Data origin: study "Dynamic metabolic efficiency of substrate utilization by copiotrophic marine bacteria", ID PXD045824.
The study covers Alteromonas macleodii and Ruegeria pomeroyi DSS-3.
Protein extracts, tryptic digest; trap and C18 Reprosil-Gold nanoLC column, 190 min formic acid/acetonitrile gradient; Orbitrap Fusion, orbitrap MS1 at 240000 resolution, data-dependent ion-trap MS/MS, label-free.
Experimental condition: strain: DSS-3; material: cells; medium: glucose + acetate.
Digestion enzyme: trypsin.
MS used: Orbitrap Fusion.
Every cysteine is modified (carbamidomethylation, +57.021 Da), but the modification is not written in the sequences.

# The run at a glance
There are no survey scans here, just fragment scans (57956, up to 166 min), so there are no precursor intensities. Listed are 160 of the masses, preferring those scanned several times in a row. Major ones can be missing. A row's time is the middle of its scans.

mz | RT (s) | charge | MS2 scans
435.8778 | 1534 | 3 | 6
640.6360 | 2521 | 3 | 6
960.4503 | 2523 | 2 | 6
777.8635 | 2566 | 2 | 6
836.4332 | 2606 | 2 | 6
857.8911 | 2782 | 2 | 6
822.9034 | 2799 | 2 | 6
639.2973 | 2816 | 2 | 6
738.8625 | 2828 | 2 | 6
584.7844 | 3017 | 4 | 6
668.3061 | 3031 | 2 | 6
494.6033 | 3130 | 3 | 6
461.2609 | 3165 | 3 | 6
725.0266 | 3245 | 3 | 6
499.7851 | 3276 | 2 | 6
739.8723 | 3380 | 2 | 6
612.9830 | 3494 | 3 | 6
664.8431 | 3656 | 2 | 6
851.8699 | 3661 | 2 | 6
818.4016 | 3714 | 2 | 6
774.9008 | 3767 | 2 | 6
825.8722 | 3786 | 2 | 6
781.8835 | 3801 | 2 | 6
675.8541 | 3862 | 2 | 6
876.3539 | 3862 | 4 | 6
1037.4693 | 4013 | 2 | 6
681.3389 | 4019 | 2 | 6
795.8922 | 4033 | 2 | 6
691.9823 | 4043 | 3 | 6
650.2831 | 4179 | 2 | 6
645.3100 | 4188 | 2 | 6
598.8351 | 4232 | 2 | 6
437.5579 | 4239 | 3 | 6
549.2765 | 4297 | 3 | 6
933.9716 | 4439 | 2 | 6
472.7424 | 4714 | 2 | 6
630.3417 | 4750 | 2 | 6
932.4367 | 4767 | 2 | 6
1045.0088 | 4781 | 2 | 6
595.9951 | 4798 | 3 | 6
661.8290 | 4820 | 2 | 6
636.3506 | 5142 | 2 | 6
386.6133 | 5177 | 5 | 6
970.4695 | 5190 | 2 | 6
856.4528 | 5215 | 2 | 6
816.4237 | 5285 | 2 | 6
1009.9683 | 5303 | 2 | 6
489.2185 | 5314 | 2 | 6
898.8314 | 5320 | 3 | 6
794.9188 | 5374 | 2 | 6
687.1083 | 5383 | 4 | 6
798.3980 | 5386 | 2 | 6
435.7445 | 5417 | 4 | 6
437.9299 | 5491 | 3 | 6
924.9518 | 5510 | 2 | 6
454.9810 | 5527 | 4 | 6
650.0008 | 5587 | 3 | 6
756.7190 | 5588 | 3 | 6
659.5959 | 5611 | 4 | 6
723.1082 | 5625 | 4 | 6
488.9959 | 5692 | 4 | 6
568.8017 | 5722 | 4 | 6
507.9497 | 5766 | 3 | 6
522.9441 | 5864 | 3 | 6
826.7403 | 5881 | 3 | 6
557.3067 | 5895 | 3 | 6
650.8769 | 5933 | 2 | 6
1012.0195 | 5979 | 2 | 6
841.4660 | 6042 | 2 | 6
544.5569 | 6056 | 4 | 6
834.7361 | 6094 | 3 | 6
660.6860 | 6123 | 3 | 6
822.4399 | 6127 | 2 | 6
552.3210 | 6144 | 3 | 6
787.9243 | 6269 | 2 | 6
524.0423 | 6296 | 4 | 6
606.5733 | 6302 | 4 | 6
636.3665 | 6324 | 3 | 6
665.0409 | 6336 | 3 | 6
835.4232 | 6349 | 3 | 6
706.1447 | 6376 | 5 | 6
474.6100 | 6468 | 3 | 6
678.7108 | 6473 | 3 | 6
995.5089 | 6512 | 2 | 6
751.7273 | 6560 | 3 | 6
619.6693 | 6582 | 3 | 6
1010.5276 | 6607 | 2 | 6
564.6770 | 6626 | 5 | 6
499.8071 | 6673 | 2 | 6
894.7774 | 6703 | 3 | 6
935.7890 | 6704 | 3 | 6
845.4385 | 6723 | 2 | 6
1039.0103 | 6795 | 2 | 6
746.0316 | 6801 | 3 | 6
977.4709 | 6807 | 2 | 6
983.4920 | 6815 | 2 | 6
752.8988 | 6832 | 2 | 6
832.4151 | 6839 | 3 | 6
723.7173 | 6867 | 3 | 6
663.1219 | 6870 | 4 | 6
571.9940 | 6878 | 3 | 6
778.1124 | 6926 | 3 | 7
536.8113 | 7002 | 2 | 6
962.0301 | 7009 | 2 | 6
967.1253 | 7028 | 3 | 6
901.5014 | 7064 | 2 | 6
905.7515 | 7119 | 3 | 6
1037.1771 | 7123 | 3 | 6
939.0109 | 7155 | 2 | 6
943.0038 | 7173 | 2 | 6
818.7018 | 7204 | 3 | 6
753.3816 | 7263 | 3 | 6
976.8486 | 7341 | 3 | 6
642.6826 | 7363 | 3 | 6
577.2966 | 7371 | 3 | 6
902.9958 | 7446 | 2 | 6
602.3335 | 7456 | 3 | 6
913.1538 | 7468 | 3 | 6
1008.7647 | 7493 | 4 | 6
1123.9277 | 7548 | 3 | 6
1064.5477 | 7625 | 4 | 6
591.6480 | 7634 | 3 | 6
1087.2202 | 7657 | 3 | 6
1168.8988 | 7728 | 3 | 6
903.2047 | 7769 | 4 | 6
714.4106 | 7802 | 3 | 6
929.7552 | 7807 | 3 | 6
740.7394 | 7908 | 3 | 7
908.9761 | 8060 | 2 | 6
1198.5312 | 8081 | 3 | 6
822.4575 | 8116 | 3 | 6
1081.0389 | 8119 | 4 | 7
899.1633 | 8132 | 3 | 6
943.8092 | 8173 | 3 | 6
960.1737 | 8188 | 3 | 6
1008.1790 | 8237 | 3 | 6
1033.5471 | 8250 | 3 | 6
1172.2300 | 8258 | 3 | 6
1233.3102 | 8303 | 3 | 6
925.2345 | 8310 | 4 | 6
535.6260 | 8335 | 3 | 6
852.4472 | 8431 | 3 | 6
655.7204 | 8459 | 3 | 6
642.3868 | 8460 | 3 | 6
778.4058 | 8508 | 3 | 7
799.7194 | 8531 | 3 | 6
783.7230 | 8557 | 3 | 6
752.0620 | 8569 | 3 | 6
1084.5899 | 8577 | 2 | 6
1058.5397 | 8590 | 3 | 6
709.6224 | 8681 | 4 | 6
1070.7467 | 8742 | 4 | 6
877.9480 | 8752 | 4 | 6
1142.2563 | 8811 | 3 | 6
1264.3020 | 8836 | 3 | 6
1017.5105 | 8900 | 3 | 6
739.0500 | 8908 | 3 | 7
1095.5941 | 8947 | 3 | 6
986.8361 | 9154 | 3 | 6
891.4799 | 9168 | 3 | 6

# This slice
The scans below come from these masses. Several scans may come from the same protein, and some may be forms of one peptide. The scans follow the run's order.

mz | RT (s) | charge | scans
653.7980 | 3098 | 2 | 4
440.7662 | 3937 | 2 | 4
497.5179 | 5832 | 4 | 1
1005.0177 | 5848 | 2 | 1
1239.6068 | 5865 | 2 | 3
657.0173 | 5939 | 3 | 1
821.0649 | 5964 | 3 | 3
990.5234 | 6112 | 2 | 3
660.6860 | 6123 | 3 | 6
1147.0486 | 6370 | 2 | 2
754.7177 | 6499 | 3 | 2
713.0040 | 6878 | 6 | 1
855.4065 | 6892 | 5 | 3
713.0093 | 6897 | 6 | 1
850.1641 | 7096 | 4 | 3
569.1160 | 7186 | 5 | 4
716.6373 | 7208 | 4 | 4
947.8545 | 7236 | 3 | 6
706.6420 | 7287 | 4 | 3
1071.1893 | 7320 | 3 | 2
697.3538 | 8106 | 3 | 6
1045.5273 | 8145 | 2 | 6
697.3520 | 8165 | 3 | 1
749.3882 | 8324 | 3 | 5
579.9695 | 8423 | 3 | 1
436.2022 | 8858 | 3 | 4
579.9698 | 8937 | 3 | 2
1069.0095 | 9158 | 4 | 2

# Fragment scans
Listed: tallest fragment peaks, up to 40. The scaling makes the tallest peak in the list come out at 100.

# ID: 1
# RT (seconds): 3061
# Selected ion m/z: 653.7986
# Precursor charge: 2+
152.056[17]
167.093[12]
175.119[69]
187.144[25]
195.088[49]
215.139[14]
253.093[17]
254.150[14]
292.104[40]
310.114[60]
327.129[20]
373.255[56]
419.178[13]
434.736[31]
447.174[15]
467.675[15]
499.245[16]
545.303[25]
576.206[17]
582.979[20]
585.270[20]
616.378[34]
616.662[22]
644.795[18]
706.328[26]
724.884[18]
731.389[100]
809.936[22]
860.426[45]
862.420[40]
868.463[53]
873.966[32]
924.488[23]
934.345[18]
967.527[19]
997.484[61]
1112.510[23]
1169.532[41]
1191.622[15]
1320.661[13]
Candidate: HGDHEWGDVVR
P(correct): 0.99
Matched peaks: 731.389 [y6]; 175.119 [y1]; 997.484 [y8]; 310.114 [b3]; 373.255 [y3]; 195.088 [b2]; 860.426 [y7]; 1169.532 [y10]; 292.104 [b3-H2O]; 545.303 [y5]; 1112.510 [y9]; 585.270 [y10++]; 934.345 [b8]; 644.795 [precursor-H2O++]; 253.093 [int DH]; 499.245 [y8++]; 467.675 [b8++]; 447.174 [b4]; 419.178 [a4]; 167.093 [a2]
Further peaks fit a co-eluting peptide: ITGAGLKESHVHDVQITR/3 at m/z 654.36, with 215.139 [b2]; 616.378 [y5]; 868.463 [y7]; 967.527 [y8]; 1191.622 [y10]; 1320.661 [y11]

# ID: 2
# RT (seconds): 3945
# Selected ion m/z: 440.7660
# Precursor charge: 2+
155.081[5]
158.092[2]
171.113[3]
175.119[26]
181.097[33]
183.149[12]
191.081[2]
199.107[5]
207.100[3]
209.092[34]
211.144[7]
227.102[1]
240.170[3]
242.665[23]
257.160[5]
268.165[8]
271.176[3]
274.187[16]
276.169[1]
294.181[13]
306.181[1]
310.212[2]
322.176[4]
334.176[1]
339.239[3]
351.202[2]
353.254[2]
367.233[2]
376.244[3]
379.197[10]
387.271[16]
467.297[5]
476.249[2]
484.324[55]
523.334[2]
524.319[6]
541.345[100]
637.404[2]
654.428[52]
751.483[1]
Candidate: EPLGPLVR
P(correct): 0.99
Matched peaks: 541.345 [y5]; 484.324 [y4]; 654.428 [y6]; 209.092 [b2-H2O]; 175.119 [y1]; 242.665 [y4++]; 274.187 [y2]; 387.271 [y3]; 183.149 [int PL-CO]; 379.197 [b4-H2O]; 268.165 [int PLG]; 211.144 [int PL]; 524.319 [y5-NH3]; 155.081 [int GP]; 199.107 [a2]; 257.160 [y2-NH3]; 467.297 [y4-NH3]; 322.176 [b3-H2O]; 171.113 [int LG]; 271.176 [y5++]; 376.244 [y7++]; 158.092 [y1-NH3]; 637.404 [y6-NH3]; 367.233 [int GPLV]; 310.212 [int PLV]; 476.249 [b5-H2O]; 227.102 [b2]; 751.483 [y7]

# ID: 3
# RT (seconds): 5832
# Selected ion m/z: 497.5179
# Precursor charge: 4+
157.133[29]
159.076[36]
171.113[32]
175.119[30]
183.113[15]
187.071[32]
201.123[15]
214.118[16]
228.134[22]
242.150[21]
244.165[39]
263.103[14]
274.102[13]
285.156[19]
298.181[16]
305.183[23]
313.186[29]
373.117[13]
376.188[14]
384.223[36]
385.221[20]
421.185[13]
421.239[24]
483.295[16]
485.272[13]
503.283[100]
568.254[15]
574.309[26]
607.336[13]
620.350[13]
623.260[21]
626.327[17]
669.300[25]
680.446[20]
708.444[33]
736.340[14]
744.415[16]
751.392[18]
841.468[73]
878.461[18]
Candidate: AVAAAVLGDGNAVEFVPTTGK
P(correct): 0.90
Matched peaks: 503.283 [y5]; 384.223 [b5]; 171.113 [b2]; 313.186 [b4]; 305.183 [y3]; 242.150 [b3]; 285.156 [int NAV]; 878.461 [y8]; 214.118 [int AAA]; 483.295 [b6]; 376.188 [int VEF]; 485.272 [y5-H2O]

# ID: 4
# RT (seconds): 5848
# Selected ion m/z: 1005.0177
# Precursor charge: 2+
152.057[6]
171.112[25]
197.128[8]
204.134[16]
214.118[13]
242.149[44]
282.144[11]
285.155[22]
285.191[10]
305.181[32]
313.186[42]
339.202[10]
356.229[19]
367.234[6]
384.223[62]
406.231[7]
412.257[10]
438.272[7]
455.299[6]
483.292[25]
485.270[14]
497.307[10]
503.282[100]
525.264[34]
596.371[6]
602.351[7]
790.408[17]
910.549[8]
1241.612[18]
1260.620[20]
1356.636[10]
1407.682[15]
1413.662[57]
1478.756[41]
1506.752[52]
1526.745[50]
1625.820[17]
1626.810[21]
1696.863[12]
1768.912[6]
Compared with scan 3, the neutral mass is about 21.98 Da heavier. The peaks in common include that scan's b2, b3, b4, b5, b6, y3 and y5.
Candidate: AVAAAVLGDGNAVEFVPTTGK, carrying a sodium ion in place of a proton (+21.982 Da) at an undetermined site
P(correct): 0.90
Matched peaks: 503.282 [y5]; 384.223 [b5]; 1413.662 [y14]; 1506.752 [b16]; 1526.745 [y15]; 242.149 [b3]; 313.186 [b4]; 1478.756 [a16]; 305.181 [y3]; 171.112 [b2]; 483.292 [b6]; 285.155 [int NAV]; 1626.810 [y16 13C]; 1260.620 [b14]; 356.229 [a5]; 1241.612 [y12]; 1625.820 [y16]; 204.134 [y2]; 1407.682 [b15]; 485.270 [y5-H2O]; 214.118 [int AAA]; 1696.863 [y17]; 1356.636 [y13]; 285.191 [a4]; 197.128 [int VP]; 602.351 [y6]; 406.231 [y4]; 455.299 [a6]; 596.371 [b7]

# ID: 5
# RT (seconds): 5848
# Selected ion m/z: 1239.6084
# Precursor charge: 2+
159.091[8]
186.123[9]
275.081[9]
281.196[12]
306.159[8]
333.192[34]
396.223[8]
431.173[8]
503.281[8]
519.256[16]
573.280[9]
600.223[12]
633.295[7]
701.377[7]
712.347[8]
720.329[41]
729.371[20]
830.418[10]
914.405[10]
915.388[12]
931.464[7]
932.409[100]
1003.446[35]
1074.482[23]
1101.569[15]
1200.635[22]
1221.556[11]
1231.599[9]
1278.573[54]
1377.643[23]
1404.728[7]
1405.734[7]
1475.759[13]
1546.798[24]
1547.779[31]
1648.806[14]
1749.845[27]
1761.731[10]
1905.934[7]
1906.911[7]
Candidate: GKLNCGVTTGLVGFAAPDSNGEWK
P(correct): 0.99
Matched peaks: 932.409 [y8]; 1278.573 [y12]; 720.329 [y6]; 1003.446 [y9]; 333.192 [y2]; 1749.845 [y17]; 1546.798 [b16]; 1074.482 [y10]; 1377.643 [y13]; 1200.635 [b12]; 729.371 [b7]; 519.256 [y4]; 1101.569 [b11]; 1648.806 [y16]; 1475.759 [b15]; 600.223 [int PDSNGE]; 281.196 [b3-H2O]; 915.388 [y8-NH3]; 1221.556 [y11]; 914.405 [y8-H2O]; 830.418 [b8]; 573.280 [b5]; 186.123 [b2]; 275.081 [int NC]; 159.091 [imm(W)]; 431.173 [int NCGV]; 396.223 [b4-NH3]; 712.347 [b7-NH3]; 931.464 [b9]; 701.377 [a7]; 633.295 [y5]; 1405.734 [b14 13C]; 1404.728 [b14]; 1905.934 [y19]

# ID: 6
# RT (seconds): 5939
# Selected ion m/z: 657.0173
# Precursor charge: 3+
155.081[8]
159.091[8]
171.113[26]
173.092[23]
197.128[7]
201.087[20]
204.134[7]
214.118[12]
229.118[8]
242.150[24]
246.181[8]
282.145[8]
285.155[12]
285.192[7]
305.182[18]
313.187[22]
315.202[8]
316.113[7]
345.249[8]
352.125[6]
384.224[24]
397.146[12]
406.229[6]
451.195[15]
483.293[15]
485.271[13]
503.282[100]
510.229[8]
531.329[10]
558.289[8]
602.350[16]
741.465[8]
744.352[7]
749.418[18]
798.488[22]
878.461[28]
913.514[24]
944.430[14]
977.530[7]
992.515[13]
Against scan 3, the neutral mass is about 18.01 Da lighter. The peaks in common include that scan's b2, b3, b4, b5, b6, y3, y5 and y8.
Candidate: AVAAAVLGD(-18.01)GNAVEFVPTTGK
P(correct): 0.80
Matched peaks: 503.282 [y5]; 878.461 [y8]; 171.113 [b2]; 384.224 [b5]; 242.150 [b3]; 313.187 [b4]; 749.418 [y7]; 305.182 [y3]; 602.350 [y6]; 483.293 [b6]; 485.271 [y5-H2O]; 992.515 [b12]; 214.118 [int AAA]; 285.155 [int NAV]; 229.118 [int VE]; 204.134 [y2]; 197.128 [int VP]; 977.530 [y9]; 285.192 [a4]; 406.229 [y4]

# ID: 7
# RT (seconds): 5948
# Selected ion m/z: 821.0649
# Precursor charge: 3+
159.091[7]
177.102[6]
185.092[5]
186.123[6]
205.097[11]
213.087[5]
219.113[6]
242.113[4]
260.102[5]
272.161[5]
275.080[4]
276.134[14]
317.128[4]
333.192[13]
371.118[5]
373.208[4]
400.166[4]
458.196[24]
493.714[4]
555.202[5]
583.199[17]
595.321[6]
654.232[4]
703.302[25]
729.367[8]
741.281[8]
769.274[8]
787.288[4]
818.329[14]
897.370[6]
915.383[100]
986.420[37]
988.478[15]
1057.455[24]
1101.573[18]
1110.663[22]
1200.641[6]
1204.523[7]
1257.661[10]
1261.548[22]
Relative to scan 5, this peptide measures about 17.03 Da lighter. The peaks in common include that scan's b2, b7, b11, b12 and y2. Shifted by that mass: scan 5's y6 to 703.302, y8 to 915.383, y9 to 986.420, y10 to 1057.455, y11 to 1204.523.
Candidate: GKLNCGVTTGLVGFAAPDSN(-17.03)GEWK
P(correct): 0.70
Matched peaks: 915.383 [y8]; 986.420 [y9]; 703.302 [y6]; 1057.455 [y10]; 458.196 [y8++]; 1261.548 [y12]; 1101.573 [b11]; 583.199 [int PDSN(-17.03)GE]; 988.478 [b10]; 276.134 [int GFA]; 818.329 [y7]; 333.192 [y2]; 205.097 [int GF]; 1257.661 [b13]; 729.367 [b7]; 159.091 [imm(W)]; 1204.523 [y11]; 186.123 [b2]; 1200.641 [b12]; 219.113 [int FA]; 897.370 [y8-H2O]; 177.102 [int GF-CO]; 213.087 [int PD]; 185.092 [int PD-CO]; 371.118 [int SN(-17.03)GE]; 272.161 [int TGL]; 373.208 [int TTGL]; 493.714 [y9++]; 275.080 [int NC]; 317.128 [int CGV]

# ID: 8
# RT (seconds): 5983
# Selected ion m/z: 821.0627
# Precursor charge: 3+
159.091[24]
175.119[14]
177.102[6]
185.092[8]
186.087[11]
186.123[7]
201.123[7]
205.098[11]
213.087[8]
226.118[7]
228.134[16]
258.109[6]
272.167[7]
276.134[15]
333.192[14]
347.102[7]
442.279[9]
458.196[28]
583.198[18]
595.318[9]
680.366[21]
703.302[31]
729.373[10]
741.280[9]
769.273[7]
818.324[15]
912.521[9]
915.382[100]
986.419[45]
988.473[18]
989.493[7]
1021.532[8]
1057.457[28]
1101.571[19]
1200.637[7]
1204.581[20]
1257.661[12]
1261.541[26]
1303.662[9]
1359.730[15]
Compared with scan 5, the neutral mass is about 17.04 Da lighter. Recurring here: that scan's b2, b7, b11, b12 and y2. Moved by the same mass: scan 5's y6 to 703.302, y8 to 915.382, y9 to 986.419, y10 to 1057.457, y12 to 1261.541.
Candidate: GKLNCGVTTGLVGFAAPDSN(-17.03)GEWK
P(correct): 0.70
Matched peaks: 915.382 [y8]; 986.419 [y9]; 703.302 [y6]; 1057.457 [y10]; 458.196 [y8++]; 1261.541 [y12]; 159.091 [imm(W)]; 1101.571 [b11]; 583.198 [int PDSN(-17.03)GE]; 228.134 [int LN]; 276.134 [int GFA]; 818.324 [y7]; 333.192 [y2]; 1257.661 [b13]; 205.098 [int GF]; 729.373 [b7]; 185.092 [int PD-CO]; 213.087 [int PD]; 1200.637 [b12]; 186.123 [b2]; 201.123 [int VT]; 177.102 [int GF-CO]

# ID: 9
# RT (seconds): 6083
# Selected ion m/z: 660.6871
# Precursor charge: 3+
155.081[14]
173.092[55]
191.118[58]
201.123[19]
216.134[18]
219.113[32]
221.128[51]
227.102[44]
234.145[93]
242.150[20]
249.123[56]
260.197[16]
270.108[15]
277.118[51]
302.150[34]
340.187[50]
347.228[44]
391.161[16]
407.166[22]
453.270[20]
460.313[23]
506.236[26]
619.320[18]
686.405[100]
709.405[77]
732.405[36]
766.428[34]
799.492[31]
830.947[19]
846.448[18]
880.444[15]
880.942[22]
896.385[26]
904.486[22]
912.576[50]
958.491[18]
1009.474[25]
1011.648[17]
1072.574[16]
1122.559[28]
Candidate: ATFENPGDHVLLPEIISK
P(correct): 0.99
Matched peaks: 686.405 [y6]; 234.145 [y2]; 709.405 [y13++]; 249.123 [int TF]; 173.092 [b2]; 221.128 [int TF-CO]; 277.118 [int FE]; 912.576 [y8]; 340.187 [int LPE]; 347.228 [y3]; 227.102 [int PE]; 302.150 [b3-H2O]; 766.428 [y14++]; 799.492 [y7]; 506.236 [int PGDHV]; 460.313 [y4]; 407.166 [int PGDH]; 904.486 [y16++]; 453.270 [int LLPE]; 830.947 [y15++]; 201.123 [int IS]; 619.320 [int PGDHVL]; 216.134 [y2-H2O]; 1011.648 [y9]; 391.161 [int FEN]; 270.108 [int PGD]; 155.081 [b2-H2O]

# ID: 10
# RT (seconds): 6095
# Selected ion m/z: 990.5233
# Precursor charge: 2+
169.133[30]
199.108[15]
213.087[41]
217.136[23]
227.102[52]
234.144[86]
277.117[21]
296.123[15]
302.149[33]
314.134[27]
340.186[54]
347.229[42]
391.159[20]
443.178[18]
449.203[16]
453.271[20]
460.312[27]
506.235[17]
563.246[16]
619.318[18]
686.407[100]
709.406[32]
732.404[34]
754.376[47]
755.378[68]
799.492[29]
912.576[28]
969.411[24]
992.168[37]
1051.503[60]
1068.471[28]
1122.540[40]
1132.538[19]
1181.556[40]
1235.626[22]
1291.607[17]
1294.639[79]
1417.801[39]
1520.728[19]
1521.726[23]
Same neutral mass as scan 9, in a different charge state and at about the same time. Recurring here: scan 9's y2, y3, y4, y6, y7, y8 and y13++.
Candidate: ATFENPGDHVLLPEIISK
P(correct): 0.99
Matched peaks: 686.407 [y6]; 234.144 [y2]; 1294.639 [b12]; 340.186 [int LPE]; 227.102 [int PE]; 347.229 [y3]; 1181.556 [b11]; 1417.801 [y13]; 302.149 [b3-H2O]; 709.406 [y13++]; 799.492 [y7]; 912.576 [y8]; 1068.471 [b10]; 460.312 [y4]; 969.411 [b9]; 1521.726 [b14 13C]; 277.117 [int FE]; 391.159 [int FEN]; 453.271 [int LLPE]; 1520.728 [b14]; 619.318 [int PGDHVL]; 506.235 [int PGDHV]; 563.246 [b5]; 449.203 [b4]; 199.108 [int PE-CO]

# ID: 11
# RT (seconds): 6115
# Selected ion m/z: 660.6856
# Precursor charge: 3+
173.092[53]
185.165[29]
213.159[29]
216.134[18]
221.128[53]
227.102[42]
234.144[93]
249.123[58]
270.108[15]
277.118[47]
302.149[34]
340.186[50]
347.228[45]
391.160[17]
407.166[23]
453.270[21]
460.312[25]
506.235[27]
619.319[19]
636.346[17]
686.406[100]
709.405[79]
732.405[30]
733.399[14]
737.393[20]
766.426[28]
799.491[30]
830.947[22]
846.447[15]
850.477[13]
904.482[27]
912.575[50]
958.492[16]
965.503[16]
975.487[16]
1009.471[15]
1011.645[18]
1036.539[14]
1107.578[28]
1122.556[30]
The same neutral mass as scan 10, at another charge and at about the same time. The peaks in common include scan 10's y2, y3, y4, y6, y7, y8 and y13++.
Candidate: ATFENPGDHVLLPEIISK
P(correct): 0.99
Matched peaks: 686.406 [y6]; 234.144 [y2]; 709.405 [y13++]; 249.123 [int TF]; 173.092 [b2]; 221.128 [int TF-CO]; 340.186 [int LPE]; 912.575 [y8]; 277.118 [int FE]; 347.228 [y3]; 227.102 [int PE]; 302.149 [b3-H2O]; 799.491 [y7]; 185.165 [int VL-CO]; 213.159 [int VL]; 766.426 [y14++]; 904.482 [y16++]; 506.235 [int PGDHV]; 460.312 [y4]; 407.166 [int PGDH]; 830.947 [y15++]; 453.270 [int LLPE]; 619.319 [int PGDHVL]; 1011.645 [y9]; 216.134 [y2-H2O]; 391.160 [int FEN]; 270.108 [int PGD]

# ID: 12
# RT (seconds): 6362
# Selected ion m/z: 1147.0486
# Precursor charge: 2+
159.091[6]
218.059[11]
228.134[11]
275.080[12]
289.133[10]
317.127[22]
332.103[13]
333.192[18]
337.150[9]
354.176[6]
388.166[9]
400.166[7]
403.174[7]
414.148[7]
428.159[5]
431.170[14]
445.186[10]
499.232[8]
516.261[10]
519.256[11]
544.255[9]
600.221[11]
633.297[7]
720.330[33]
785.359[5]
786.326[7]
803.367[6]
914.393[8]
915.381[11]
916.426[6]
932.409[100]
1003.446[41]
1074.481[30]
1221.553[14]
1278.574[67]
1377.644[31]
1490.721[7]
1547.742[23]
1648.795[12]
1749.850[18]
Compared with scan 5, this peptide measures about 185.12 Da lighter. The peaks in common include scan 5's y8, y9, y10, y11, y12, y13, y16 and y17. Moved by the same mass: scan 5's b5 to 388.166 (b3 here), b7 to 544.255 (b5 here).
Candidate: LNCGVTTGLVGFAAPDSNGEWK
P(correct): 0.99
Matched peaks: 932.409 [y8]; 1278.574 [y12]; 1003.446 [y9]; 720.330 [y6]; 1377.644 [y13]; 1074.481 [y10]; 1547.742 [y15]; 317.127 [int CGV]; 333.192 [y2]; 1749.850 [y17]; 1221.553 [y11]; 431.170 [int NCGV]; 332.103 [int NCG]; 275.080 [int NC]; 1648.795 [y16]; 519.256 [y4]; 915.381 [y8-NH3]; 218.059 [int CG]; 228.134 [b2]; 445.186 [b4]; 516.261 [a5]; 388.166 [b3]; 544.255 [b5]; 914.393 [y8-H2O]; 633.297 [y5]; 1490.721 [y14]; 803.367 [b8]; 159.091 [imm(W)]; 785.359 [b8-H2O]; 428.159 [b4-NH3]

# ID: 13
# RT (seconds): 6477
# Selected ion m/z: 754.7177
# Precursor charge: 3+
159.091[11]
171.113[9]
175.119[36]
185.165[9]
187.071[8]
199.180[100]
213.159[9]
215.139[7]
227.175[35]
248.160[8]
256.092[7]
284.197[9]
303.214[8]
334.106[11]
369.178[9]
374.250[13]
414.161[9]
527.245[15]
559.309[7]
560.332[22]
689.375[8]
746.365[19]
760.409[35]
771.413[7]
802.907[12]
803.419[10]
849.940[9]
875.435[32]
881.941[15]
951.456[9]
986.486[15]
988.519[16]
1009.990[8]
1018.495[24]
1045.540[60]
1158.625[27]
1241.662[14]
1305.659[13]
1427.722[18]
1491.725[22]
Candidate: ILGSEGTLGEM(+15.99)LGLDAEWAKR
P(correct): 0.99
Matched peaks: 199.180 [a2]; 1045.540 [y9]; 175.119 [y1]; 227.175 [b2]; 760.409 [y6]; 875.435 [y7]; 1158.625 [y10]; 1018.495 [y19++]; 560.332 [y4]; 1491.725 [y13]; 746.365 [y13++]; 1427.722 [y13-CH4SO]; 988.519 [y8]; 986.486 [y19-CH4SO++]; 881.941 [y16++]; 1241.662 [y11-CH4SO]; 1305.659 [y11]; 374.250 [y3]; 802.907 [y14++]; 159.091 [imm(W)]; 334.106 [int GEM(+15.99)]; 284.197 [b3]; 171.113 [int LG]; 849.940 [y16-CH4SO++]; 689.375 [y5]; 187.071 [int EG]; 303.214 [y2]; 215.139 [int TL]

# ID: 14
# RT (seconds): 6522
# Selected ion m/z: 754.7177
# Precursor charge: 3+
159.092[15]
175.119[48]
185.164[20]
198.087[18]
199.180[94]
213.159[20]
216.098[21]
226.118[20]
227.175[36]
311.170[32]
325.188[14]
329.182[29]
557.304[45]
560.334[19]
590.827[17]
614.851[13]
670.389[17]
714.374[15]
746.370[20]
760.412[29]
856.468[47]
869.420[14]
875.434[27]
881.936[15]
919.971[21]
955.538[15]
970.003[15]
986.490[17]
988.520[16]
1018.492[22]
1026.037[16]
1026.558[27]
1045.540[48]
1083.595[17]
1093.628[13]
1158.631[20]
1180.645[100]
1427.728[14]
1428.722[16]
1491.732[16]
Same precursor as scan 13. Shared peaks include scan 13's y7, y8, y9, y10, y13, y13++, y16++ and y19++.
Candidate: ILGSEGTLGEM(+15.99)LGLDAEWAKR
P(correct): 0.99
Matched peaks: 199.180 [a2]; 175.119 [y1]; 1045.540 [y9]; 227.175 [b2]; 329.182 [int GTLG]; 760.412 [y6]; 875.434 [y7]; 1018.492 [y19++]; 746.370 [y13++]; 1158.631 [y10]; 560.334 [y4]; 986.490 [y19-CH4SO++]; 1491.732 [y13]; 988.520 [y8]; 1428.722 [y13-CH4SO 13C]; 159.092 [imm(W)]; 881.936 [y16++]; 1427.728 [y13-CH4SO]

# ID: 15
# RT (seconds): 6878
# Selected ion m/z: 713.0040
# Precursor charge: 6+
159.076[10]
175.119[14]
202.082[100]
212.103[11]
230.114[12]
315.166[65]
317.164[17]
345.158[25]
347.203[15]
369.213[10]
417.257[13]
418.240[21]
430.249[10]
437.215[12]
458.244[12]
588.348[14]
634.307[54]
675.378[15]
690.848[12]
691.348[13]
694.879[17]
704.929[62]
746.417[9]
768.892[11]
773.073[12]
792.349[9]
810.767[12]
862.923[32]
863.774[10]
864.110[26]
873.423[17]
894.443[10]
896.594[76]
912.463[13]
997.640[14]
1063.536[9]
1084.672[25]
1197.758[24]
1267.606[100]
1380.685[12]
Candidate: ANNISYEPVPIETNAEAQQQYLAGACDVYTTDASGLAATR
P(correct): 0.60
Matched peaks: 418.240 [y4]; 347.203 [y3]; 675.378 [y7]; 175.119 [y1]; 588.348 [y6]; 792.349 [b7]; 1063.536 [y11]; 746.417 [y8]
Further peaks fit a co-eluting peptide: SNLVGMGVIPFEFTGGDNRK/3 at m/z 713.36, with 202.082 [b2]; 315.166 [b3]; 417.257 [y3]; 894.443 [y8]; 1267.606 [y11]; 1380.685 [y12]

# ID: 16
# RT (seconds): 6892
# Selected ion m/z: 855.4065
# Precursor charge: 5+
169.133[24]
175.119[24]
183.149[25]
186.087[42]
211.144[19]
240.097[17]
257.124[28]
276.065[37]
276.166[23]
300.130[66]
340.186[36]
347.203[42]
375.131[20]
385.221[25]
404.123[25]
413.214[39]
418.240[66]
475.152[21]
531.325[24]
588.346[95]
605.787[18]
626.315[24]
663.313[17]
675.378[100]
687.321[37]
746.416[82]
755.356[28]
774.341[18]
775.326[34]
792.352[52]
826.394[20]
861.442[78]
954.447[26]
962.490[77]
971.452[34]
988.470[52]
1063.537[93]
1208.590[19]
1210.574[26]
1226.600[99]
Candidate: ANNISYEPVPIETNAEAQQQYLAGACDVYTTDASGLAATR
P(correct): 0.90
Matched peaks: 675.378 [y7]; 1226.600 [y12]; 588.346 [y6]; 1063.537 [y11]; 746.416 [y8]; 861.442 [y9]; 962.490 [y10]; 300.130 [b3]; 418.240 [y4]; 792.352 [b7]; 988.470 [b9]; 347.203 [y3]; 186.087 [b2]; 413.214 [b4]; 276.065 [int CD]; 340.186 [int PIE]; 971.452 [b9-NH3]; 775.326 [b7-NH3]; 257.124 [int QQ]; 404.123 [int GACD]; 385.221 [a4]; 183.149 [int PI-CO]; 531.325 [y5]; 175.119 [y1]; 626.315 [int PIETNA]; 276.166 [y2]; 375.131 [int CDV]; 211.144 [int PI]; 1208.590 [y12-H2O]; 774.341 [b7-H2O]; 663.313 [b6]

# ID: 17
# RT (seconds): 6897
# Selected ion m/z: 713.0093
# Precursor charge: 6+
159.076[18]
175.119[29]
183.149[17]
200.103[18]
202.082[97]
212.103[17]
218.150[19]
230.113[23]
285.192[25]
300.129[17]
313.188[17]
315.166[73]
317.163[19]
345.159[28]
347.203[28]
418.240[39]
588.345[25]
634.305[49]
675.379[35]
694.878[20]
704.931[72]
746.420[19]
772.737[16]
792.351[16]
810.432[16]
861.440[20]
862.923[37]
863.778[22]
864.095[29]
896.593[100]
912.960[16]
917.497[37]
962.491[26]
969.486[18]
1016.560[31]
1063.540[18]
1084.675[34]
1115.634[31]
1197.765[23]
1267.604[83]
The same neutral mass as scan 16, in a different charge state and at about the same time. Shared peaks include that scan's y3, y4, y6, y7, y8, y9, y10 and y11.
Candidate: ANNISYEPVPIETNAEAQQQYLAGACDVYTTDASGLAATR
P(correct): 0.90
Matched peaks: 315.166 [int NIS]; 418.240 [y4]; 675.379 [y7]; 175.119 [y1]; 347.203 [y3]; 962.491 [y10]; 588.345 [y6]; 861.440 [y9]; 746.420 [y8]; 1063.540 [y11]; 200.103 [int AGA]; 300.129 [b3]; 313.188 [int LAGA]; 792.351 [b7]

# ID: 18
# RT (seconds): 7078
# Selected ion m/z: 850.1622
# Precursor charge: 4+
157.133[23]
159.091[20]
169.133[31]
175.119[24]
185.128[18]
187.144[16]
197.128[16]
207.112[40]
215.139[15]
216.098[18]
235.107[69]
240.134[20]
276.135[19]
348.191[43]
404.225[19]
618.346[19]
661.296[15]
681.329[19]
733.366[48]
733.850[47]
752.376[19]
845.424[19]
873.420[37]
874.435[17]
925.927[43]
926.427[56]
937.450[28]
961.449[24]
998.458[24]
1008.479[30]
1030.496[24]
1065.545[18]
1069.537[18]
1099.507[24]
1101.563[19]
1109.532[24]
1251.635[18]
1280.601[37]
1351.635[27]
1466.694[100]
Candidate: GKLNCGVTTGLVGFAAPDSN(+0.98)GEWKGFDVALCR
P(correct): 0.75
Other contenders: GKLNCGVTTGLVGFAAPDSNGEWKGFDVALCR at M+1 (confidence 0.10); GKLN(+0.98)CGVTTGLVGFAAPDSNGEWKGFDVALCR (confidence 0.05)
Matched peaks, taking the likeliest candidate: 1466.694 [b29-H2O++]; 926.427 [y16++]; 733.366 [y6]; 937.450 [y8]; 175.119 [y1]; 1099.507 [y20++]; 159.091 [imm(W)]; 240.134 [int AAP]; 276.135 [int GFA]; 618.346 [y5]; 1101.563 [b11]; 1251.635 [y10]; 1065.545 [y9]

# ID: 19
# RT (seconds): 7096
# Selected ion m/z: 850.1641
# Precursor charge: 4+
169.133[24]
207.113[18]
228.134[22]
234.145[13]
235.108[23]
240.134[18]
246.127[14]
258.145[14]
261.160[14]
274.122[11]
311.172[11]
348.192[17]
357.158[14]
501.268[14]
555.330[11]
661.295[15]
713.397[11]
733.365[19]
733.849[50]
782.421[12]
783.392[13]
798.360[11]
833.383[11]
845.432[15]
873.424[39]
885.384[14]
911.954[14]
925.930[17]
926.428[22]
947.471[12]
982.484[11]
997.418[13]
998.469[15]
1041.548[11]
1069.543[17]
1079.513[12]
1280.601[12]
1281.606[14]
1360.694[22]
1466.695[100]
Candidate: no reliable match

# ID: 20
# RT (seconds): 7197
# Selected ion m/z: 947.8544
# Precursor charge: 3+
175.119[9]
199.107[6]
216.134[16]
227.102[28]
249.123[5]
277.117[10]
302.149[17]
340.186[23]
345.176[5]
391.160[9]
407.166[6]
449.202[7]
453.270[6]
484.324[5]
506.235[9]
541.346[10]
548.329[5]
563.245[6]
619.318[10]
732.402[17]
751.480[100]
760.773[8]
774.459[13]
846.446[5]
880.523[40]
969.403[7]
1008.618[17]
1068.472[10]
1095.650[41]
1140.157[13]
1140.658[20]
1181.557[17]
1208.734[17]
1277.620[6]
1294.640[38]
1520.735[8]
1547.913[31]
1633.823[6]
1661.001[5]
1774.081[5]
Against scan 9, this peptide measures about 861.50 Da heavier. Shifted by that mass: that scan's y2 to 1095.650 (y10 here), y3 to 1208.734 (y11 here), y6 to 1547.913 (y14 here), y7 to 1661.001 (y15 here), y8 to 1774.081 (y16 here).
Candidate: ATFENPGDHVLLPEIISKEPLGPLVR
P(correct): 0.99
Matched peaks: 751.480 [y7]; 1095.650 [y10]; 880.523 [y8]; 1294.640 [b12]; 1547.913 [y14]; 227.102 [int PE]; 340.186 [int LPE]; 1140.658 [y21++ 13C]; 1208.734 [y11]; 1008.618 [y9]; 1181.557 [b11]; 302.149 [b3-H2O]; 216.134 [int SK]; 1140.157 [y21++]; 774.459 [y14++]; 541.346 [y5]; 1068.472 [b10]; 277.117 [int FE]; 619.318 [int PGDHVL]; 506.235 [int PGDHV]; 175.119 [y1]; 391.160 [int FEN]; 1520.735 [b14]; 449.202 [b4]; 969.403 [b9]; 199.107 [int PE-CO]; 407.166 [int PGDH]; 453.270 [int LLPE]; 1277.620 [b12-NH3]; 1633.823 [b15]; 563.245 [b5]; 249.123 [int TF]; 548.329 [y10++]; 484.324 [y4]; 1774.081 [y16]; 345.176 [int SKE]; 1661.001 [y15]

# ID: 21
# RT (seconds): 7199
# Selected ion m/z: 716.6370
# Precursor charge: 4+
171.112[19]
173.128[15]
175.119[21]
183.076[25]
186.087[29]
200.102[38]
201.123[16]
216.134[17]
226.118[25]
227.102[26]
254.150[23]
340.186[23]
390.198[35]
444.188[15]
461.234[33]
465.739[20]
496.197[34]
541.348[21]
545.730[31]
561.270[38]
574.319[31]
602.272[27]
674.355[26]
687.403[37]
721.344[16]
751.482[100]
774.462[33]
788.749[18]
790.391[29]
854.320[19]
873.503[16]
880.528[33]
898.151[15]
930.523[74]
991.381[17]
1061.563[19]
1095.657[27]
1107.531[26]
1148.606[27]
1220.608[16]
Candidate: ATFENPGDHVLLPEIISKEPLGPLVR and a sodium ion in place of a proton (+21.982 Da), position not fixed by the fragments
P(correct): 0.40
Matched peaks: 751.482 [y7]; 496.197 [b9++]; 774.462 [y14++]; 880.528 [y8]; 545.730 [b10++]; 1095.657 [y10]; 602.272 [b11++]; 340.186 [int LPE]; 175.119 [y1]; 541.348 [y5]; 854.320 [b8]; 991.381 [b9]

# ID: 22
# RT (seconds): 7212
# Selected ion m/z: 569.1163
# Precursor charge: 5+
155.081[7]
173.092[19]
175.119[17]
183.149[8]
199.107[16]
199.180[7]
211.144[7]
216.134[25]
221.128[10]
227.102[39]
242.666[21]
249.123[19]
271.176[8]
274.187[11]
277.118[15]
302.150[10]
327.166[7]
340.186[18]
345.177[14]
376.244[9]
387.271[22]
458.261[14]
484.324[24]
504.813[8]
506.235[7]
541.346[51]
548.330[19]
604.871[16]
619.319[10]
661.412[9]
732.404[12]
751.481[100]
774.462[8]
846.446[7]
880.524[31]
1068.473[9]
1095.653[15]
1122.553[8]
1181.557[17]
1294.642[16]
The same neutral mass as scan 20, in a different charge state and at about the same time. The peaks in common include that scan's y1, y4, y5, y7, y8, y10, y10++ and y14++.
Candidate: ATFENPGDHVLLPEIISKEPLGPLVR
P(correct): 0.99
Matched peaks: 751.481 [y7]; 541.346 [y5]; 227.102 [int PE]; 880.524 [y8]; 216.134 [int SK]; 484.324 [y4]; 387.271 [y3]; 242.666 [y4++]; 249.123 [int TF]; 548.330 [y10++]; 173.092 [b2]; 340.186 [int LPE]; 1181.557 [b11]; 175.119 [y1]; 199.107 [int PE-CO]; 604.871 [y11++]; 1294.642 [b12]; 1095.653 [y10]; 277.118 [int FE]; 458.261 [int ISKE]; 345.177 [int SKE]; 274.187 [y2]; 221.128 [int TF-CO]; 302.150 [b3-H2O]; 619.319 [int PGDHVL]; 661.412 [y12++]; 1068.473 [b10]; 376.244 [y7++]; 774.462 [y14++]; 183.149 [int LP-CO]; 504.813 [y9++]; 271.176 [y5++]; 506.235 [int PGDHV]; 211.144 [int LP]; 155.081 [b2-H2O]; 327.166 [int SKE-H2O]

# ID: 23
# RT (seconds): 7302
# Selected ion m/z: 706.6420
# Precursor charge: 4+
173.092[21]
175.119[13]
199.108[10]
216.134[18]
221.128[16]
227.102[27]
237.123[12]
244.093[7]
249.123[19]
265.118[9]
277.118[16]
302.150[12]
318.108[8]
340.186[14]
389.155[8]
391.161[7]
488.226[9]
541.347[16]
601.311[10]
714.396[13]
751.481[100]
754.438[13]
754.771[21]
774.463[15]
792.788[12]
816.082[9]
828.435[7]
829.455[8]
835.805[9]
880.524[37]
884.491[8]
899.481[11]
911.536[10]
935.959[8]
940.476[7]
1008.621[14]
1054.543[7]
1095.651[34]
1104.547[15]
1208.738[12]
Candidate: ATFENPGD(-18.01)HVLLPEIISKEPLGPLVR
P(correct): 0.30
Matched peaks: 751.481 [y7]; 880.524 [y8]; 1095.651 [y10]; 227.102 [int PE]; 173.092 [b2]; 754.771 [y21+++ 13C]; 249.123 [int TF]; 216.134 [int SK]; 277.118 [int FE]; 541.347 [y5]; 221.128 [int TF-CO]; 774.463 [y14++]; 340.186 [int LPE]; 1008.621 [y9]; 175.119 [y1]; 754.438 [y21+++]; 1208.738 [y11]; 302.150 [b3-H2O]; 601.311 [int PGD(-18.01)HVL]; 199.108 [int PE-CO]; 488.226 [int PGD(-18.01)HV]; 884.491 [y24+++]; 389.155 [int PGD(-18.01)H]; 244.093 [int EN]; 391.161 [int FEN]

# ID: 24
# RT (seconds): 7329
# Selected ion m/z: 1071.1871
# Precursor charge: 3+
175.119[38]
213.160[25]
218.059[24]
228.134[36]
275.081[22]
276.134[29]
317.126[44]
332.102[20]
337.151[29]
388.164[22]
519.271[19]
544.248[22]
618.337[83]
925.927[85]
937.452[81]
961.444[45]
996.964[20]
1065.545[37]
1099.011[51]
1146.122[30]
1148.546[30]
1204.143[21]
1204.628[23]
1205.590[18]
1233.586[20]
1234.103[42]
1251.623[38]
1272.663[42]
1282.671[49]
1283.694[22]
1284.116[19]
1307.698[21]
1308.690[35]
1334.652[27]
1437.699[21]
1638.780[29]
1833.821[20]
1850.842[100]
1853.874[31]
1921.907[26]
Compared with scan 12, the neutral mass is about 918.46 Da heavier. The peaks in common include that scan's b2, b3 and b5. Shifted by that mass: that scan's y2 to 1251.623 (y10 here), y4 to 1437.699 (y12 here), y6 to 1638.780 (y14 here), y8 to 1850.842 (y16 here), y9 to 1921.907 (y17 here).
Candidate: LNCGVTTGLVGFAAPDSNGEWKGFDVALCR
P(correct): 0.90
Matched peaks: 1850.842 [y16]; 925.927 [y16++]; 618.337 [y5]; 937.452 [y8]; 1099.011 [y20++]; 961.444 [y17++]; 317.126 [int CGV]; 1251.623 [y10]; 175.119 [y1]; 1065.545 [y9]; 228.134 [b2]; 1148.546 [y21++]; 1638.780 [y14]; 276.134 [int GFA]; 1334.652 [y25++]; 1921.907 [y17]; 213.160 [int LV]; 218.059 [int CG]; 544.248 [b5]; 275.081 [int NC]; 388.164 [b3]; 1437.699 [y12]; 1233.586 [y23++]; 996.964 [y18++]; 1833.821 [y16-NH3]; 332.102 [int NCG]; 519.271 [y4]; 1284.116 [y24++]

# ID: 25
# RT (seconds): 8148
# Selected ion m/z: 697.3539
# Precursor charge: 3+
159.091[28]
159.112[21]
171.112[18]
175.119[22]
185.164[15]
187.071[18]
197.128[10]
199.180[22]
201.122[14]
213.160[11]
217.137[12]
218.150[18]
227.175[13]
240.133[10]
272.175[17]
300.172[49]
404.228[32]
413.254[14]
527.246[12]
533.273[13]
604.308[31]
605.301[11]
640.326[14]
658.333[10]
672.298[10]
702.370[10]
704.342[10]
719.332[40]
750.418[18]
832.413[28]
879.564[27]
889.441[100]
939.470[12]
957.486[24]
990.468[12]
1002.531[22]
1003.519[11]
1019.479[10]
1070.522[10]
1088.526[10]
Candidate: ILGSEGTLGEMLGLDAEWAK
P(correct): 0.99
Matched peaks: 889.441 [y8]; 719.332 [y6]; 404.228 [y3]; 604.308 [y5]; 159.091 [imm(W)]; 832.413 [y7]; 957.486 [b10]; 1002.531 [y9]; 199.180 [a2]; 218.150 [y2]; 187.071 [int EG]; 171.112 [int LG]; 640.326 [b7-H2O]; 201.122 [y2-NH3]; 227.175 [b2]; 533.273 [y4]; 939.470 [b10-H2O]; 1070.522 [b11-H2O]; 658.333 [b7]; 1088.526 [b11]

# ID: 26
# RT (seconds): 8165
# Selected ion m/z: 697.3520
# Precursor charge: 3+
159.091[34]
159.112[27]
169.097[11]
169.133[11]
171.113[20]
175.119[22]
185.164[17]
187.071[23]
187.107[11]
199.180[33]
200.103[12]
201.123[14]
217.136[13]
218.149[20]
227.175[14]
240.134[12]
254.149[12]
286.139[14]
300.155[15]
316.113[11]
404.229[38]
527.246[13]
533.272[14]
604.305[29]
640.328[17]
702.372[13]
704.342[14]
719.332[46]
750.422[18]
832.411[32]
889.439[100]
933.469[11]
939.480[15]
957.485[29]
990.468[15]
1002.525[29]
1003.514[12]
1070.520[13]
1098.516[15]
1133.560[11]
The same precursor as scan 25 and at about the same time. Recurring here: that scan's y2, y3, y4, y5, y6, y7, y8 and y9.
Candidate: ILGSEGTLGEMLGLDAEWAK
P(correct): 0.99
Matched peaks: 889.439 [y8]; 719.332 [y6]; 404.229 [y3]; 159.091 [imm(W)]; 199.180 [a2]; 832.411 [y7]; 1002.525 [y9]; 957.485 [b10]; 604.305 [y5]; 187.071 [int EG]; 218.149 [y2]; 171.113 [int LG]; 640.328 [b7-H2O]; 939.480 [b10-H2O]; 300.155 [int LGE]; 533.272 [y4]; 201.123 [y2-NH3]; 227.175 [b2]; 286.139 [int GLD]; 1070.520 [b11-H2O]; 316.113 [int DAE]; 1133.560 [y10]

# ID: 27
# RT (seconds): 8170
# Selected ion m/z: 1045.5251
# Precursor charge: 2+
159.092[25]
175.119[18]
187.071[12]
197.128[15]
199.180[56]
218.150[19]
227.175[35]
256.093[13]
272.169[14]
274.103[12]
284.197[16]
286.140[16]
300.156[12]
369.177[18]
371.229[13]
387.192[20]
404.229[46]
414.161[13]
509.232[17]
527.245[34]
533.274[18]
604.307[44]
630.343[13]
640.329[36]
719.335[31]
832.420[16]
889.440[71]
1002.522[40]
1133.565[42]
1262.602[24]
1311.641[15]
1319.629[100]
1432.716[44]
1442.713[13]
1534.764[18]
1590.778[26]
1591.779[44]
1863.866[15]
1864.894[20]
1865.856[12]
The same neutral mass as scan 26, at another charge and at about the same time. Recurring here: scan 26's y3, y4, y5, y6, y7, y8, y9 and y10.
Candidate: ILGSEGTLGEMLGLDAEWAK
P(correct): 0.99
Matched peaks: 1319.629 [y12]; 889.440 [y8]; 199.180 [a2]; 404.229 [y3]; 1591.779 [y15 13C]; 604.307 [y5]; 1432.716 [y13]; 1133.565 [y10]; 1002.522 [y9]; 640.329 [b7-H2O]; 227.175 [b2]; 719.335 [y6]; 1590.778 [y15]; 159.092 [imm(W)]; 1262.602 [y11]; 218.150 [y2]; 533.274 [y4]; 286.140 [int GLD]; 832.420 [y7]; 284.197 [b3]; 1863.866 [y18]; 256.093 [int GSE-H2O]; 371.229 [b4]; 274.103 [int GSE]; 300.156 [int LGE]; 187.071 [int EG]

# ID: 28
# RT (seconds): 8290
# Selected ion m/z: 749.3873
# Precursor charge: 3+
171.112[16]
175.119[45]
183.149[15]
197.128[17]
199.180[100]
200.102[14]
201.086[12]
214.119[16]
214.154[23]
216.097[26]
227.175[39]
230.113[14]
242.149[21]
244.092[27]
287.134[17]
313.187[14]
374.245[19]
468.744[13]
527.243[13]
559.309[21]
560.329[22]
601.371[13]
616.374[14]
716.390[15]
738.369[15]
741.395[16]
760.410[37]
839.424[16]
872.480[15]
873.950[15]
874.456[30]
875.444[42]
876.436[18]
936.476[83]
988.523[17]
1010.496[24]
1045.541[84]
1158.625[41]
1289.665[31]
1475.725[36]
Relative to scan 13, this peptide measures about 15.99 Da lighter. Recurring here: scan 13's b2, y1, y4, y6, y7, y8, y9 and y10. Shifted by that mass, divided by the ion's charge: scan 13's y11 to 1289.665, y13 to 1475.725, y13++ to 738.369, y16++ to 873.950, y19++ to 1010.496.
Candidate: ILGSEGTLGEMLGLDAEWAKR
P(correct): 0.99
Matched peaks: 199.180 [a2]; 1045.541 [y9]; 175.119 [y1]; 875.444 [y7]; 1158.625 [y10]; 227.175 [b2]; 760.410 [y6]; 1475.725 [y13]; 1289.665 [y11]; 874.456 [y16++ 13C]; 1010.496 [y19++]; 560.329 [y4]; 988.523 [y8]; 171.112 [int LG]; 873.950 [y16++]; 738.369 [y13++]; 201.086 [int AE]

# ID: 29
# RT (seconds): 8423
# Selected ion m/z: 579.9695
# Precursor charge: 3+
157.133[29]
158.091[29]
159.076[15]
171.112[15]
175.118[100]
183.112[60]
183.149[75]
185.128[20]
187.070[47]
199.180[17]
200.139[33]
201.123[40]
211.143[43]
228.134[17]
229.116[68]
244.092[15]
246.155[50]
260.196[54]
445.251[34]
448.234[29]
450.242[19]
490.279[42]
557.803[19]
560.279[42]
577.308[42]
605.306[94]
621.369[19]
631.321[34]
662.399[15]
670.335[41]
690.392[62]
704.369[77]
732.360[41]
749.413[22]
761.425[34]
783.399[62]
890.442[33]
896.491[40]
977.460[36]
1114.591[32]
Candidate: TRFTALASGEVDMLAR
P(correct): 0.99
Matched peaks: 175.118 [y1]; 605.306 [y5]; 704.369 [y6]; 229.116 [int EV]; 690.392 [b6]; 246.155 [y2]; 187.070 [int GE]; 490.279 [y4]; 560.279 [b5-NH3]; 577.308 [b5]; 732.360 [y14-NH3++]; 201.123 [int EV-CO]; 977.460 [y9]; 761.425 [b7]; 890.442 [y8]; 157.133 [int AL-CO]; 158.091 [y1-NH3]; 185.128 [int AL]; 662.399 [a6]; 159.076 [int AS]

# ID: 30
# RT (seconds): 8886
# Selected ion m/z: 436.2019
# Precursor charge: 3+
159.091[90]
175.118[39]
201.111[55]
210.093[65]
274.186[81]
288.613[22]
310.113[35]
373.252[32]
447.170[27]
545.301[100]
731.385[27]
The same neutral mass as scan 1, in a different charge state, but 97 min later. Shared peaks include that scan's b3, b4, y1, y3, y5 and y6.
Candidate: HGDHEWGDVVR
P(correct): 0.99
Matched peaks: 545.301 [y5]; 159.091 [imm(W)]; 274.186 [y2]; 175.118 [y1]; 310.113 [b3]; 373.252 [y3]; 731.385 [y6]; 447.170 [b4]; 288.613 [b5++]

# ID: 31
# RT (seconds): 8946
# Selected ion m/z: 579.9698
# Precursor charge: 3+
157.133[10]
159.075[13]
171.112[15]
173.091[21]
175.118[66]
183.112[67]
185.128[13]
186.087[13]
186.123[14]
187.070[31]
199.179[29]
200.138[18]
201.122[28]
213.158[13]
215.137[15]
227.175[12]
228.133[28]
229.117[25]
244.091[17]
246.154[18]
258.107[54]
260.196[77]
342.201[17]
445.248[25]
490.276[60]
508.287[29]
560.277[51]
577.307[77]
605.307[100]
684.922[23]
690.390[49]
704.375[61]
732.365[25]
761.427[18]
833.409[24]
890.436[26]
The same precursor as scan 29, but 9 min later. The peaks in common include that scan's b6, b7, y1, y2, y4, y5, y6 and y8.
Candidate: TRFTALASGEVDMLAR
P(correct): 0.99
Matched peaks: 605.307 [y5]; 577.307 [b5]; 175.118 [y1]; 704.375 [y6]; 490.276 [y4]; 560.277 [b5-NH3]; 690.390 [b6]; 187.070 [int GE]; 201.122 [int EV-CO]; 890.436 [y8]; 229.117 [int EV]; 732.365 [y14-NH3++]; 833.409 [y7]; 173.091 [int TA]; 761.427 [b7]; 246.154 [y2]; 159.075 [int AS]; 185.128 [int AL]; 157.133 [int AL-CO]

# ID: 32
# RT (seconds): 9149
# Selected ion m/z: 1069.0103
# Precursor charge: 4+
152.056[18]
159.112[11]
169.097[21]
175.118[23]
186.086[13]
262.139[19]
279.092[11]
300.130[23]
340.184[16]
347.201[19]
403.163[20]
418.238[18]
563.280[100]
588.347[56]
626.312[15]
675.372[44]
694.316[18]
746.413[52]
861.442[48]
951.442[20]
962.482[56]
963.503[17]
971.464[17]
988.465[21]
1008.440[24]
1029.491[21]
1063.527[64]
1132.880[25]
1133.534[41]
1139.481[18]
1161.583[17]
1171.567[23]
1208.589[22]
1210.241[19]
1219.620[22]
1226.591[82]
Same neutral mass as scan 17, in a different charge state, but 38 min later. The peaks in common include scan 17's y3, y4, y6, y7, y8, y9, y10 and y11.
Candidate: ANNISYEPVPIETNAEAQQQYLAGACDVYTTDASGLAATR
P(correct): 0.90
Matched peaks: 1226.591 [y12]; 1063.527 [y11]; 588.347 [y6]; 962.482 [y10]; 746.413 [y8]; 861.442 [y9]; 675.372 [y7]; 175.118 [y1]; 300.130 [b3]; 1208.589 [y12-H2O]; 988.465 [b9]; 347.201 [y3]; 418.238 [y4]; 340.184 [int PIE]; 626.312 [int PIETNA]; 186.086 [b2]

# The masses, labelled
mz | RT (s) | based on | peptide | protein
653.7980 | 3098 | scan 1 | HGDHEWGDVVR | Glutamate/glutamine/aspartate/asparagine ABC transporter, periplasmic substrate-binding protein (Q5LW24)
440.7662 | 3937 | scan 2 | EPLGPLVR | Glutamate/glutamine/aspartate/asparagine ABC transporter, periplasmic substrate-binding protein (Q5LW24)
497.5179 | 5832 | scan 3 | AVAAAVLGDGNAVEFVPTTGK | Glutamate/glutamine/aspartate/asparagine ABC transporter, periplasmic substrate-binding protein (Q5LW24)
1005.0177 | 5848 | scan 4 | AVAAAVLGDGNAVEFVPTTGK with a sodium ion in place of a proton (+21.982 Da); the site is not settled | Glutamate/glutamine/aspartate/asparagine ABC transporter, periplasmic substrate-binding protein (Q5LW24)
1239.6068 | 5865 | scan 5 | GKLNCGVTTGLVGFAAPDSNGEWK | Glutamate/glutamine/aspartate/asparagine ABC transporter, periplasmic substrate-binding protein (Q5LW24)
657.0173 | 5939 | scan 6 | AVAAAVLGD(-18.01)GNAVEFVPTTGK (uncertain) | Glutamate/glutamine/aspartate/asparagine ABC transporter, periplasmic substrate-binding protein (Q5LW24), if the peptide is right
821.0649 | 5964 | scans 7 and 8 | GKLNCGVTTGLVGFAAPDSN(-17.03)GEWK (uncertain) | Glutamate/glutamine/aspartate/asparagine ABC transporter, periplasmic substrate-binding protein (Q5LW24), if the peptide is right
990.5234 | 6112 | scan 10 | ATFENPGDHVLLPEIISK | Glutamate/glutamine/aspartate/asparagine ABC transporter, periplasmic substrate-binding protein (Q5LW24)
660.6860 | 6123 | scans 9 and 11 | ATFENPGDHVLLPEIISK | Glutamate/glutamine/aspartate/asparagine ABC transporter, periplasmic substrate-binding protein (Q5LW24)
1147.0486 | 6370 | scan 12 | LNCGVTTGLVGFAAPDSNGEWK | Glutamate/glutamine/aspartate/asparagine ABC transporter, periplasmic substrate-binding protein (Q5LW24)
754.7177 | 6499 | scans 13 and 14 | ILGSEGTLGEM(+15.99)LGLDAEWAKR | Glutamate/glutamine/aspartate/asparagine ABC transporter, periplasmic substrate-binding protein (Q5LW24)
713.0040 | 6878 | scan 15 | ANNISYEPVPIETNAEAQQQYLAGACDVYTTDASGLAATR (uncertain) | Glutamate/glutamine/aspartate/asparagine ABC transporter, periplasmic substrate-binding protein (Q5LW24), if the peptide is right
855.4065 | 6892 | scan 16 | ANNISYEPVPIETNAEAQQQYLAGACDVYTTDASGLAATR | Glutamate/glutamine/aspartate/asparagine ABC transporter, periplasmic substrate-binding protein (Q5LW24)
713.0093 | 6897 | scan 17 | ANNISYEPVPIETNAEAQQQYLAGACDVYTTDASGLAATR | Glutamate/glutamine/aspartate/asparagine ABC transporter, periplasmic substrate-binding protein (Q5LW24)
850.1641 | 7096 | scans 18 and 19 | GKLNCGVTTGLVGFAAPDSN(+0.98)GEWKGFDVALCR (uncertain) | Glutamate/glutamine/aspartate/asparagine ABC transporter, periplasmic substrate-binding protein (Q5LW24)
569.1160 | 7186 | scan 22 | ATFENPGDHVLLPEIISKEPLGPLVR | Glutamate/glutamine/aspartate/asparagine ABC transporter, periplasmic substrate-binding protein (Q5LW24)
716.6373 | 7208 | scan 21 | ATFENPGDHVLLPEIISKEPLGPLVR + a sodium ion in place of a proton (+21.982 Da) (site open) (only a guess) | Glutamate/glutamine/aspartate/asparagine ABC transporter, periplasmic substrate-binding protein (Q5LW24), if the peptide is right
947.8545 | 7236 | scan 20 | ATFENPGDHVLLPEIISKEPLGPLVR | Glutamate/glutamine/aspartate/asparagine ABC transporter, periplasmic substrate-binding protein (Q5LW24)
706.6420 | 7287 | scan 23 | ATFENPGD(-18.01)HVLLPEIISKEPLGPLVR (only a guess) | Glutamate/glutamine/aspartate/asparagine ABC transporter, periplasmic substrate-binding protein (Q5LW24), if the peptide is right
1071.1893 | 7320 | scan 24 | LNCGVTTGLVGFAAPDSNGEWKGFDVALCR | Glutamate/glutamine/aspartate/asparagine ABC transporter, periplasmic substrate-binding protein (Q5LW24)
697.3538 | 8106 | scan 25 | ILGSEGTLGEMLGLDAEWAK | Glutamate/glutamine/aspartate/asparagine ABC transporter, periplasmic substrate-binding protein (Q5LW24)
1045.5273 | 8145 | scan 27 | ILGSEGTLGEMLGLDAEWAK | Glutamate/glutamine/aspartate/asparagine ABC transporter, periplasmic substrate-binding protein (Q5LW24)
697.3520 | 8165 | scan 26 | ILGSEGTLGEMLGLDAEWAK | Glutamate/glutamine/aspartate/asparagine ABC transporter, periplasmic substrate-binding protein (Q5LW24)
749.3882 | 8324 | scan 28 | ILGSEGTLGEMLGLDAEWAKR | Glutamate/glutamine/aspartate/asparagine ABC transporter, periplasmic substrate-binding protein (Q5LW24)
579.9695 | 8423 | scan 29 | TRFTALASGEVDMLAR | Glutamate/glutamine/aspartate/asparagine ABC transporter, periplasmic substrate-binding protein (Q5LW24)
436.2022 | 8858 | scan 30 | HGDHEWGDVVR | Glutamate/glutamine/aspartate/asparagine ABC transporter, periplasmic substrate-binding protein (Q5LW24)
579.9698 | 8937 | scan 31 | TRFTALASGEVDMLAR | Glutamate/glutamine/aspartate/asparagine ABC transporter, periplasmic substrate-binding protein (Q5LW24)
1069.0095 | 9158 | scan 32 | ANNISYEPVPIETNAEAQQQYLAGACDVYTTDASGLAATR | Glutamate/glutamine/aspartate/asparagine ABC transporter, periplasmic substrate-binding protein (Q5LW24)

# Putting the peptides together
- Scans 1, 2, 3, 4, 5, 9, 10, 11, 12, 13, 14, 16, 17, 18, 20, 22, 24, 25, 26, 27, 28, 29, 30, 31 and 32: 13 peptides of Glutamate/glutamine/aspartate/asparagine ABC transporter, periplasmic substrate-binding protein (SPO0519, Q5LW24). These scans cover residues 74-142, 206-282 and 316-336 of its 380 residues. Scans 6, 7, 8, 15, 21 and 23 may belong here too.